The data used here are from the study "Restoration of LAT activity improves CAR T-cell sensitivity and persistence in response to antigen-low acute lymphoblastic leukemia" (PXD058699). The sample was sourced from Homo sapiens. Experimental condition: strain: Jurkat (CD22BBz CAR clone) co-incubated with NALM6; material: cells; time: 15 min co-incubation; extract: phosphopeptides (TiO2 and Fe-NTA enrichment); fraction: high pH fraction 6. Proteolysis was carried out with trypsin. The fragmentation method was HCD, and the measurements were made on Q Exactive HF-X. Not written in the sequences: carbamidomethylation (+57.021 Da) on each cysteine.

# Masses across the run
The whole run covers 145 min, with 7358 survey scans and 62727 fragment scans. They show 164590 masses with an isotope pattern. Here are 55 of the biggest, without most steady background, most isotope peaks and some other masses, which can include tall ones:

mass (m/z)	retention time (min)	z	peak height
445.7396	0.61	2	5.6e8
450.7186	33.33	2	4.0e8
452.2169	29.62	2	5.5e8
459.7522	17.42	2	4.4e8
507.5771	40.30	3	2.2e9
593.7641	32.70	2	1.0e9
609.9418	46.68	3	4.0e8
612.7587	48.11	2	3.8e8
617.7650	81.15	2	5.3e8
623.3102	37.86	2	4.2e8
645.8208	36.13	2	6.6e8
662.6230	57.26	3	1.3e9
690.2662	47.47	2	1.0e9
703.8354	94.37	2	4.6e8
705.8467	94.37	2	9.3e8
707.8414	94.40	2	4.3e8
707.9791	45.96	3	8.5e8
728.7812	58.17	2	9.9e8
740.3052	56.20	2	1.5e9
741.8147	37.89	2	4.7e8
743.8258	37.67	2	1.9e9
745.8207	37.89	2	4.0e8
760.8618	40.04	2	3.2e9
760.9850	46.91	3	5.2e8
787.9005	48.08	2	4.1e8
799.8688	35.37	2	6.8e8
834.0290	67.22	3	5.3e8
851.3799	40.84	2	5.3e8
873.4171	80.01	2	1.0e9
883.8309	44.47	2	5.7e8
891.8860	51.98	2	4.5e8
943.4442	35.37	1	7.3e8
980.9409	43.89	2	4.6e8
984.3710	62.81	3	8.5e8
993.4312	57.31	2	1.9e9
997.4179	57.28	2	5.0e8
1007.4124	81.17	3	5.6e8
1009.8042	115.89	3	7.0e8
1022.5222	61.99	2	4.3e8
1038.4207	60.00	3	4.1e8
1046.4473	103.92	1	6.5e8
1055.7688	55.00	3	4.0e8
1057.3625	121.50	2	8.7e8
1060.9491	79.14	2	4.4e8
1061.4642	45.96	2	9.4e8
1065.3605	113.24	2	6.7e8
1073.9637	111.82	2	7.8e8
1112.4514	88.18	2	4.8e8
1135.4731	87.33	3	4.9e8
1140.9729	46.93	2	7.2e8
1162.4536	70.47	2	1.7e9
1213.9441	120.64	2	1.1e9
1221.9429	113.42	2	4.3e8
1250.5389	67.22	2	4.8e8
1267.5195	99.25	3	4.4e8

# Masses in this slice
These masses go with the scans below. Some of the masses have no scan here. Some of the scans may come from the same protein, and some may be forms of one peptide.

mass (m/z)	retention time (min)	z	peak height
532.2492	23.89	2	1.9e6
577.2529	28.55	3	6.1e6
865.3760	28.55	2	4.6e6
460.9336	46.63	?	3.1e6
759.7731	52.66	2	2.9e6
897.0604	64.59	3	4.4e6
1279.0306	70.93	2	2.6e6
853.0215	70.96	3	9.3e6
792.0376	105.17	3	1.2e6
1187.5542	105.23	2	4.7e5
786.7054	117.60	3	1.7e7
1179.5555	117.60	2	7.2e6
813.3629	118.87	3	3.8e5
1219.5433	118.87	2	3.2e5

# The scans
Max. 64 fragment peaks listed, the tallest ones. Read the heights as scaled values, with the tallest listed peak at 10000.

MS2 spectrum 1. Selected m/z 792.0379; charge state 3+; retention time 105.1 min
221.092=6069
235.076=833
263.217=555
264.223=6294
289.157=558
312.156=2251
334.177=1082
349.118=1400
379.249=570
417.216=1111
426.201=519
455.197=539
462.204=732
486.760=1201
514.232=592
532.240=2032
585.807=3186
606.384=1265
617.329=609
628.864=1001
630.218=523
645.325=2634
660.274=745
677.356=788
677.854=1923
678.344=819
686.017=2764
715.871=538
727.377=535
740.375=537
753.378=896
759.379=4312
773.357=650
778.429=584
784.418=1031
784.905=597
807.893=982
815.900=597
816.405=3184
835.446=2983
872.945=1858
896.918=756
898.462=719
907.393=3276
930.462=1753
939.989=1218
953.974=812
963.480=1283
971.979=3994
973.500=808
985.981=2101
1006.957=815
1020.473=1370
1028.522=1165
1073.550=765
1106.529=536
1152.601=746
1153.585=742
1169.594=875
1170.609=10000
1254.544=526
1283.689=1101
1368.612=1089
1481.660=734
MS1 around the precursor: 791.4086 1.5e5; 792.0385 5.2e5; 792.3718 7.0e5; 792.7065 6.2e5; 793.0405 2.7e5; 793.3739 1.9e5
Interpreted peaks: 1170.609 y11; 264.223 y2; 221.092 b2; 759.379 y14++; 971.979 y18-H3PO4++; 585.807 y11++; 816.405 y15++; 835.446 y8; 645.325 b6-H3PO4; 532.240 b5-H3PO4; 872.945 y16++; 930.462 y17++; 349.118 int(NSM[Oxidation]); 606.384 y5; 486.760 y9++; 1028.522 y19-H3PO4++; 417.216 b4-H3PO4; 1283.689 y12; 334.177 b3; 807.893 y15-NH3++; 235.076 int(SM[Oxidation]); 1006.957 b19-H3PO4++; 1073.550 y10; 1152.601 y11-H2O; 1153.585 y11-NH3; 462.204 int(LNSM[Oxidation]); 898.462 y17-CH4SO++; 778.429 y7; 379.249 y3; 715.871 y13++; 1106.529 b10-H3PO4; 630.218 b5
Best hit: GYLT[Phospho]DLNSM[Oxidation]IPTHGGDINDIK[Label:2H(4)] (99%)

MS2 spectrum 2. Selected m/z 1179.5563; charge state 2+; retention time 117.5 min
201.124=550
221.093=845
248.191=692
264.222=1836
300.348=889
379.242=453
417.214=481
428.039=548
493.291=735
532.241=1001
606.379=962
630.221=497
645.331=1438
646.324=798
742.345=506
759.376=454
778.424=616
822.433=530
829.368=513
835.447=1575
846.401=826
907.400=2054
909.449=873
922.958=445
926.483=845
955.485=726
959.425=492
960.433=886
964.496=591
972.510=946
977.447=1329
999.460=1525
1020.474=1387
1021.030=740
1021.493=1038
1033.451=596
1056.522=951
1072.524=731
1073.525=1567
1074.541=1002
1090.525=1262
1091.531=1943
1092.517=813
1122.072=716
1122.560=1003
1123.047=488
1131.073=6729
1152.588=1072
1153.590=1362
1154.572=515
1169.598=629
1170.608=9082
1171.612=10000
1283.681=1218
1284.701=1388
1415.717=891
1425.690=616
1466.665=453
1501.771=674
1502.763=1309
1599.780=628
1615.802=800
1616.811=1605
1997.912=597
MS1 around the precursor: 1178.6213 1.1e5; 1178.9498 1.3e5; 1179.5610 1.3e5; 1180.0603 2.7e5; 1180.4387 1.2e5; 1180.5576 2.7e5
Against scan 1, this peptide measures about 15.99 Da lighter. Shared peaks include that scan's b5, y2, y3, y5, y7, y8, y11 and y12.
Interpreted peaks: 1171.612 y11 13C; 1170.608 y11; 264.222 y2; 835.447 y8; 645.331 b6-H3PO4; 1153.590 y11-NH3; 977.447 b9-H3PO4; 1090.525 b10-H3PO4; 1283.681 y12; 1152.588 y11-H2O; 532.241 b5-H3PO4; 606.379 y5; 1056.522 y10-NH3; 972.510 y9; 221.093 b2; 846.401 b8-H3PO4; 1615.802 y15; 493.291 y4; 955.485 y9-NH3; 1501.771 y14; 1425.690 b13-H3PO4; 778.424 y7; 630.221 b5; 417.214 b4-H3PO4; 759.376 b7-H3PO4; 379.242 y3
Best hit: GYLT[Phospho]DLNSMIPTHGGDINDIK[Label:2H(4)] (99%)

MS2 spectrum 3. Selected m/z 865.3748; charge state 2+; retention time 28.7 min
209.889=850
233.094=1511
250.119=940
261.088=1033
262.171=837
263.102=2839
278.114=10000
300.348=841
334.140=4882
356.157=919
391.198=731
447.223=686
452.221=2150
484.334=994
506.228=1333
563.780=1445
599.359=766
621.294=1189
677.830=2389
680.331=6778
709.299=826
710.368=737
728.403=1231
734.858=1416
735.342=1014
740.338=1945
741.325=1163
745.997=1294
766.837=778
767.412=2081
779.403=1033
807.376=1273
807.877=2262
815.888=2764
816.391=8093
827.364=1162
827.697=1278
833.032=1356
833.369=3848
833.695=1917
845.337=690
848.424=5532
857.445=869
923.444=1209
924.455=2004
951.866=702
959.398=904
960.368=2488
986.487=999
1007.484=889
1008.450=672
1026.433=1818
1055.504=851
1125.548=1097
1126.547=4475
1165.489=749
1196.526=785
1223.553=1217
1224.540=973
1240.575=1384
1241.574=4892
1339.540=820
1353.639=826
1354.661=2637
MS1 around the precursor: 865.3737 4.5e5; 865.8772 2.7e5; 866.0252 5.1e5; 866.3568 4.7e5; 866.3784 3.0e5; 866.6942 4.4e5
Interpreted peaks: 278.114 b2; 816.391 prec-H3PO4++; 1241.574 y11-H3PO4; 1126.547 y10-H3PO4; 1354.661 y12-H3PO4; 677.830 y12-H3PO4++; 563.780 y10-H3PO4++; 734.858 y13-H3PO4++; 506.228 b4; 728.403 y6; 621.294 y11-H3PO4++; 741.325 b13-H3PO4++; 261.088 b2-NH3; 986.487 y8; 484.334 y4; 250.119 a2; 857.445 y7; 1055.504 y9-H3PO4; 1339.540 y11; 599.359 y5; 391.198 b3
Best hit: YNLDAS[Phospho]EEEDSNK[Label:2H(4)]K[Label:2H(4)] (99%)

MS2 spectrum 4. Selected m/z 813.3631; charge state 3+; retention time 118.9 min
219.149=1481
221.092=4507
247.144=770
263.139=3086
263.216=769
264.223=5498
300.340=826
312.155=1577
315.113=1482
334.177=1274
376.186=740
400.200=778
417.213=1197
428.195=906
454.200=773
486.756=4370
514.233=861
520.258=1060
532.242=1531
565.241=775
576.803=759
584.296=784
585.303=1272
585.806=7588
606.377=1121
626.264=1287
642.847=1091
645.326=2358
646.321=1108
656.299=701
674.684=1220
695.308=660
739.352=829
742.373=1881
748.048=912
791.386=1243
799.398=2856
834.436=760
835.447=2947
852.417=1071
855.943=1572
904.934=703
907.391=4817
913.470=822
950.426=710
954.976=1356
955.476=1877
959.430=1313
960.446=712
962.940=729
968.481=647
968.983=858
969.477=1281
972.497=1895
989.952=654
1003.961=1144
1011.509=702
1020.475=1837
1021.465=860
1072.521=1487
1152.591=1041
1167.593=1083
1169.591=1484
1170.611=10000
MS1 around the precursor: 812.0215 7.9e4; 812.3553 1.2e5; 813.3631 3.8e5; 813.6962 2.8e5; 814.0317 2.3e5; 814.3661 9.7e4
Compared with scan 2, this peptide measures about 79.97 Da heavier. Shared peaks include that scan's b2, y2, y5, y8, y9 and y11.
Interpreted peaks: 1170.611 y11; 585.806 y11++; 264.223 y2; 221.092 b2; 486.756 y9++; 835.447 y8; 799.398 y15-H3PO4++; 645.326 b6-H3PO4; 972.497 y9; 742.373 y14-H3PO4++; 955.476 y9-NH3; 855.943 y16-H3PO4++; 532.242 b5-H3PO4; 334.177 b3; 417.213 b4-H3PO4; 1003.961 y18-H3PO4++; 606.377 y5; 1152.591 y11-H2O; 565.241 int(PTHGGD); 576.803 y11-H2O++; 904.934 y16++
Best hit: GYLT[Phospho]DLNS[Phospho]MIPTHGGDINDIK[Label:2H(4)] (99%)

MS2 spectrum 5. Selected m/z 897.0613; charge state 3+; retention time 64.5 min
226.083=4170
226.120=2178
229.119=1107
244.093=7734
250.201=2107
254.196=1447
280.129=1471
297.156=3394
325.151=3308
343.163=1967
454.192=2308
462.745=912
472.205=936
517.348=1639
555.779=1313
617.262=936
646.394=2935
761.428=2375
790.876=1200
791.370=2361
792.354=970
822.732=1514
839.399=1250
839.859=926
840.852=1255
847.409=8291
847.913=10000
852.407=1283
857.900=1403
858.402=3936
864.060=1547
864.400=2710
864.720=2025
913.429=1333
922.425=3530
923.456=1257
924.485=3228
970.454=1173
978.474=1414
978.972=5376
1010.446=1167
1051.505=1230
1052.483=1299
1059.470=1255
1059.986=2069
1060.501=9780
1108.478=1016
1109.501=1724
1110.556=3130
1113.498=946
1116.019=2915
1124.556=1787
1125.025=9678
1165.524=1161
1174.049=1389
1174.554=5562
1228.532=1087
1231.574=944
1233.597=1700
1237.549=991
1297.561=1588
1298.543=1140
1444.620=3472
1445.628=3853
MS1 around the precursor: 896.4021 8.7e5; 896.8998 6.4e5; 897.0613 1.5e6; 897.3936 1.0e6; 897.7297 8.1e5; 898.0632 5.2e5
Interpreted peaks: 1060.501 y17-H3PO4++; 1125.025 y18-H3PO4++; 244.093 b2; 1174.554 y19-H3PO4++; 978.972 y16-H3PO4++; 226.083 b2-H2O; 922.425 y15-H3PO4++; 325.151 b3-H2O; 924.485 y7; 1110.556 y9; 646.394 y5; 864.400 prec-H3PO4+++; 761.428 y6; 454.192 b4-H2O; 343.163 b3; 1109.501 y17++; 517.348 y4; 857.900 y14-H3PO4++; 555.779 y9++; 229.119 int(VE); 1231.574 y20-H3PO4++; 617.262 b5-H2O; 472.205 b4; 462.745 y7++
Best hit: ENVEYIER[Label:13C(6)]EES[Phospho]DGEYDEFGR[Label:13C(6)]K[Label:2H(4)] (99%)

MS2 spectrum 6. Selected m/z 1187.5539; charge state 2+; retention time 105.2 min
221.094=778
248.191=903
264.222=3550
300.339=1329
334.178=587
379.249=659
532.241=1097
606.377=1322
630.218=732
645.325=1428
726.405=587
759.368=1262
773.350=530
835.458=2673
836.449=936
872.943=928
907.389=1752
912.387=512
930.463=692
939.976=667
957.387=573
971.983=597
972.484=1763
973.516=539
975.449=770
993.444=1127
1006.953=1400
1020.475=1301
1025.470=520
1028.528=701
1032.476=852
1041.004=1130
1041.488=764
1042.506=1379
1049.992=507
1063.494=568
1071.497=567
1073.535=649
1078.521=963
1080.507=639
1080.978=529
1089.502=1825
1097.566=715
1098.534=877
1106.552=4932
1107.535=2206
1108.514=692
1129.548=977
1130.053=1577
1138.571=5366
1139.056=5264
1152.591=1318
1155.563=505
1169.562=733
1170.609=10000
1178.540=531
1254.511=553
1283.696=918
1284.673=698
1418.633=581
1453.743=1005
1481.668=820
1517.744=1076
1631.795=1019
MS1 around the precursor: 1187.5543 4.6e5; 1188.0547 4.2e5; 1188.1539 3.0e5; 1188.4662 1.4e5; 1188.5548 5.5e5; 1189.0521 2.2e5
Same neutral mass as scan 1, at another charge and at about the same time. Recurring here: scan 1's y5, y8, y10, y11, y12, y14++, y16++ and y17++.
Interpreted peaks: 1170.609 y11; 1138.571 prec-H3PO4++; 264.222 y2; 835.458 y8; 645.325 b6-H3PO4; 1006.953 b19-H3PO4++; 606.377 y5; 1152.591 y11-H2O; 759.368 y14++; 993.444 b9-H3PO4; 532.241 b5-H3PO4; 1517.744 y14; 1631.795 y15; 872.943 y16++; 1283.696 y12; 221.094 b2; 630.218 b5; 1028.528 y19-H3PO4++; 930.463 y17++; 379.249 y3; 1073.535 y10; 971.983 y18-H3PO4++; 334.178 b3; 1063.494 b20-H3PO4++; 1178.540 prec-H2O++
Best hit: GYLT[Phospho]DLNSM[Oxidation]IPTHGGDINDIK[Label:2H(4)] (99%)

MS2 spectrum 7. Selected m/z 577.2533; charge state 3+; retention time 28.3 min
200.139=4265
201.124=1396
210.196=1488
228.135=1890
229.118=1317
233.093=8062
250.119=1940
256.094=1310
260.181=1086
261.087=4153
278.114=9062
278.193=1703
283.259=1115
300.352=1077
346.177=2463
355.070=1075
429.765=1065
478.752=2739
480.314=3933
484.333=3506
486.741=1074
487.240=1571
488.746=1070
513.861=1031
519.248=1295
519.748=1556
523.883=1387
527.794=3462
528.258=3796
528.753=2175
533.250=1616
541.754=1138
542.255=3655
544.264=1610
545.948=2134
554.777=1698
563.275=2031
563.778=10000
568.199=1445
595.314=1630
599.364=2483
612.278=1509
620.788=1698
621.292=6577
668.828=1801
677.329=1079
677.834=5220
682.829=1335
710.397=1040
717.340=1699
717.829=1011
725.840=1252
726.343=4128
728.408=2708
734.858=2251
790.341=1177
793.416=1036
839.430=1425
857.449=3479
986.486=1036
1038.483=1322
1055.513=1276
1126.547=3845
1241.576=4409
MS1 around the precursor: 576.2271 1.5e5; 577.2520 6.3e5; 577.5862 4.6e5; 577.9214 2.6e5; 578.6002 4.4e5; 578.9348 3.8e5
The same neutral mass as scan 3, in a different charge state and at about the same time. The peaks in common include that scan's b2, y4, y5, y6, y7 and y8.
Interpreted peaks: 563.778 y10-H3PO4++; 278.114 b2; 621.292 y11-H3PO4++; 677.834 y12-H3PO4++; 1241.576 y11-H3PO4; 200.139 int(NL-CO); 261.087 b2-NH3; 1126.547 y10-H3PO4; 528.258 y9-H3PO4++; 484.333 y4; 857.449 y7; 728.408 y6; 599.364 y5; 734.858 y13-H3PO4++; 250.119 a2; 228.135 int(NL); 839.430 y7-H2O; 201.124 int(LD-CO); 229.118 int(LD); 1055.513 y9-H3PO4; 283.259 y2; 710.397 y6-H2O; 986.486 y8; 717.829 y12-H2O++
Best hit: YNLDAS[Phospho]EEEDSNK[Label:2H(4)]K[Label:2H(4)] (99%)

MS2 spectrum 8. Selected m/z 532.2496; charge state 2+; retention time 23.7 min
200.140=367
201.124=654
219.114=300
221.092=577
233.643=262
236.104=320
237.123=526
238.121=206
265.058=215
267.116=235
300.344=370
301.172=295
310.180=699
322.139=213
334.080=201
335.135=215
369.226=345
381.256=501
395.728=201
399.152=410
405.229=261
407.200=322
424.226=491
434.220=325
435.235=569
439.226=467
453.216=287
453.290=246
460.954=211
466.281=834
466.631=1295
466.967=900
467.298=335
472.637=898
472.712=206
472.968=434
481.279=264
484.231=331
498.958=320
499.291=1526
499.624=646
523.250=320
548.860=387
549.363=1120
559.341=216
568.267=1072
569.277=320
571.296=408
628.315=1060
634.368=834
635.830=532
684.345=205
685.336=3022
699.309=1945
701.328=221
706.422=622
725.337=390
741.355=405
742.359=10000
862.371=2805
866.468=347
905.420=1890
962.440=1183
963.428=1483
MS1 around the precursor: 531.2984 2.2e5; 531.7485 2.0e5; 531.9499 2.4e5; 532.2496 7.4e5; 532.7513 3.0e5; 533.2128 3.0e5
Interpreted peaks: 742.359 y7; 685.336 y6; 905.420 y8; 962.440 y9; 628.315 y5; 310.180 y2; 221.092 int(GY); 424.226 y3; 571.296 y4; 725.337 y7-NH3; 407.200 y3-NH3; 523.250 prec-H2O++; 453.216 y8++; 335.135 int(GYGG); 322.139 b3; 472.712 y9-H2O++
Best hit: TGYGGGFNER[Label:13C(6)] (99%)

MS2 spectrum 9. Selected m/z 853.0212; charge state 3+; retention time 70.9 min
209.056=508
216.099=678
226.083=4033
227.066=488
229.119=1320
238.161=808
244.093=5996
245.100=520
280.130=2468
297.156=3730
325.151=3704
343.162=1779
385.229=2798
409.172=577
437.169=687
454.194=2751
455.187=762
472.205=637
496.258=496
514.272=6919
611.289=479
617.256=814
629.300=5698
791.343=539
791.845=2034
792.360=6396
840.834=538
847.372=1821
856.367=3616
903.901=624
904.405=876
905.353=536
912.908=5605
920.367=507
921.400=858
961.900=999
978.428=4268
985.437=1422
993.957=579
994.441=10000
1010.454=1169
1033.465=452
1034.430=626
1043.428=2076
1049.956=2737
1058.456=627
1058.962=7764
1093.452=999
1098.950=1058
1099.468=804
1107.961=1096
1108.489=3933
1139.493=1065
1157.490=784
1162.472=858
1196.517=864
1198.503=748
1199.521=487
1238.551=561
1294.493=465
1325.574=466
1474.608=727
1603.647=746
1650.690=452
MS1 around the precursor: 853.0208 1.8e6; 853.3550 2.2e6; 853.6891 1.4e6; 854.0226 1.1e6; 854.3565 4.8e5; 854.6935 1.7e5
Against scan 5, this peptide measures about 132.12 Da lighter. Recurring here: that scan's b2, b3 and b4. Shifted by that mass: that scan's y4 to 385.229 (y3 here), y5 to 514.272 (y4 here), y6 to 629.300 (y5 here), y7 to 792.360 (y6 here), y9 to 978.428 (y8 here).
Interpreted peaks: 994.441 y16-H3PO4++; 1058.962 y17-H3PO4++; 514.272 y4; 792.360 y6; 244.093 b2; 629.300 y5; 912.908 y15-H3PO4++; 978.428 y8; 226.083 b2-H2O; 1108.489 y18-H3PO4++; 325.151 b3-H2O; 856.367 y14-H3PO4++; 385.229 y3; 454.194 b4-H2O; 1043.428 y16++; 791.845 y13-H3PO4++; 343.162 b3; 229.119 int(VE); 1098.950 y17-H2O++; 961.900 y15++; 1093.452 y9; 1162.472 y10-H3PO4; 921.400 y7; 617.256 b5-H2O; 238.161 y2; 1157.490 y18++; 216.099 a2; 472.205 b4; 1034.430 y16-H2O++; 840.834 y13++; 905.353 y14++; 496.258 y4-H2O; 227.066 b2-NH3; 611.289 y5-H2O
Best hit: ENVEYIER[Label:13C(6)]EES[Phospho]DGEYDEFGR[Label:13C(6)] (99%)

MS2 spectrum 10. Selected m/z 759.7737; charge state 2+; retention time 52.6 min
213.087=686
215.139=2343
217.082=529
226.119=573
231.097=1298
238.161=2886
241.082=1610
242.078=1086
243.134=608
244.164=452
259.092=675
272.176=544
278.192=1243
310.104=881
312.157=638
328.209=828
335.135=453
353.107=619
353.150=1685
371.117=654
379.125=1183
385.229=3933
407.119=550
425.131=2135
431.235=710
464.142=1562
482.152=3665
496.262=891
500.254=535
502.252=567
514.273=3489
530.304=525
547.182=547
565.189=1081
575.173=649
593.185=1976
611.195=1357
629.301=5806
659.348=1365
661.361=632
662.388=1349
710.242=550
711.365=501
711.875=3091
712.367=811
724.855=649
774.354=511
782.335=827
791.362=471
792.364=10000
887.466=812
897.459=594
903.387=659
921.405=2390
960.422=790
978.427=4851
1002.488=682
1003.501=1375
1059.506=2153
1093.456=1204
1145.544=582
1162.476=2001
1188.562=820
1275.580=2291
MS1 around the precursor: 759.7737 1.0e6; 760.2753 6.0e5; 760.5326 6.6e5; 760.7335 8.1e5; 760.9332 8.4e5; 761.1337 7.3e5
Compared with scan 9, the neutral mass is about 1038.51 Da lighter. Shared peaks include scan 9's y2, y3, y4, y5, y6, y7, y8 and y9.
Interpreted peaks: 792.364 y6; 629.301 y5; 978.427 y8; 385.229 y3; 514.273 y4; 238.161 y2; 921.405 y7; 1162.476 y10-H3PO4; 241.082 b2-H2O; 231.097 a2; 1093.456 y9; 496.262 y4-H2O; 960.422 y8-H2O; 259.092 b2; 903.387 y7-H2O; 774.354 y6-H2O
Best hit: EES[Phospho]DGEYDEFGR[Label:13C(6)] (99%)

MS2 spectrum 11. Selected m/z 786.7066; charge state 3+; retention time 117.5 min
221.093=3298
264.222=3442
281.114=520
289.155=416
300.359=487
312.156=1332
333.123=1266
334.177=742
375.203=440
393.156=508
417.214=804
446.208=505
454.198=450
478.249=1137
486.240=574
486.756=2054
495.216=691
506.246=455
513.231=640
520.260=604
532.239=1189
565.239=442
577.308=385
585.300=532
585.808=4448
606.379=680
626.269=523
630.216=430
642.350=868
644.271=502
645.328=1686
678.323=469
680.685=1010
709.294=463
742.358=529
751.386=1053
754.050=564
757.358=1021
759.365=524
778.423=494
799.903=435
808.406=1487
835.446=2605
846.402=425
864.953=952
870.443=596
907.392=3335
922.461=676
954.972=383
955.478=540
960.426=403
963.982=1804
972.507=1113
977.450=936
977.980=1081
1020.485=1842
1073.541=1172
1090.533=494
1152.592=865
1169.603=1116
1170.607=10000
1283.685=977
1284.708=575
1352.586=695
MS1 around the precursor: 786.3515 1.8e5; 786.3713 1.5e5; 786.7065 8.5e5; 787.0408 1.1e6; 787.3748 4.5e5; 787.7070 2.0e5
Same neutral mass as scan 2, at another charge and at about the same time. The peaks in common include scan 2's b5, y2, y5, y7, y8, y9, y11 and y12.
Interpreted peaks: 1170.607 y11; 585.808 y11++; 264.222 y2; 221.093 b2; 835.446 y8; 486.756 y9++; 963.982 y18-H3PO4++; 645.328 b6-H3PO4; 808.406 y15++; 333.123 int(NSM); 532.239 b5-H3PO4; 972.507 y9; 751.386 y14++; 1283.685 y12; 864.953 y16++; 977.450 b9-H3PO4; 642.350 y12++; 1152.592 y11-H2O; 417.214 b4-H3PO4; 334.177 b3; 606.379 y5; 922.461 y17++; 754.050 prec-H3PO4+++; 955.478 y9-NH3; 759.365 b7-H3PO4; 446.208 int(LNSM); 778.423 y7; 1090.533 b10-H3PO4; 565.239 int(PTHGGD); 630.216 b5; 846.402 b8-H3PO4
Best hit: GYLT[Phospho]DLNSMIPTHGGDINDIK[Label:2H(4)] (99%)

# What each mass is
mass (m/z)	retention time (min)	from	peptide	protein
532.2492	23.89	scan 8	TGYGGGFNER[Label:13C(6)]	ZRANB2
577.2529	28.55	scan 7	YNLDAS[Phospho]EEEDSNK[Label:2H(4)]K[Label:2H(4)]	ZRANB2
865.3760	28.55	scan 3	YNLDAS[Phospho]EEEDSNK[Label:2H(4)]K[Label:2H(4)]	ZRANB2
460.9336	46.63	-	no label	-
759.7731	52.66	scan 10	EES[Phospho]DGEYDEFGR[Label:13C(6)]	ZRANB2
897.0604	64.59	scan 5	ENVEYIER[Label:13C(6)]EES[Phospho]DGEYDEFGR[Label:13C(6)]K[Label:2H(4)]	ZRANB2
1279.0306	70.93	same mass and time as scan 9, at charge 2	ENVEYIER[Label:13C(6)]EES[Phospho]DGEYDEFGR[Label:13C(6)]	ZRANB2
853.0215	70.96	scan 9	ENVEYIER[Label:13C(6)]EES[Phospho]DGEYDEFGR[Label:13C(6)]	ZRANB2
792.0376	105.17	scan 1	GYLT[Phospho]DLNSM[Oxidation]IPTHGGDINDIK[Label:2H(4)]	PRPF6
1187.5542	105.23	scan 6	GYLT[Phospho]DLNSM[Oxidation]IPTHGGDINDIK[Label:2H(4)]	PRPF6
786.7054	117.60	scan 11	GYLT[Phospho]DLNSMIPTHGGDINDIK[Label:2H(4)]	PRPF6
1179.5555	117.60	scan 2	GYLT[Phospho]DLNSMIPTHGGDINDIK[Label:2H(4)]	PRPF6
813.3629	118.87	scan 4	GYLT[Phospho]DLNS[Phospho]MIPTHGGDINDIK[Label:2H(4)]	PRPF6
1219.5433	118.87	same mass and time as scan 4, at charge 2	GYLT[Phospho]DLNS[Phospho]MIPTHGGDINDIK[Label:2H(4)]	PRPF6

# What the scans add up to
- Scans 3, 5, 7, 8, 9 and 10: 5 peptides of Zinc finger Ran-binding domain-containing protein 2 (ZRANB2, O95218). These scans cover residues 100-130 and 183-196 of its 330 residues.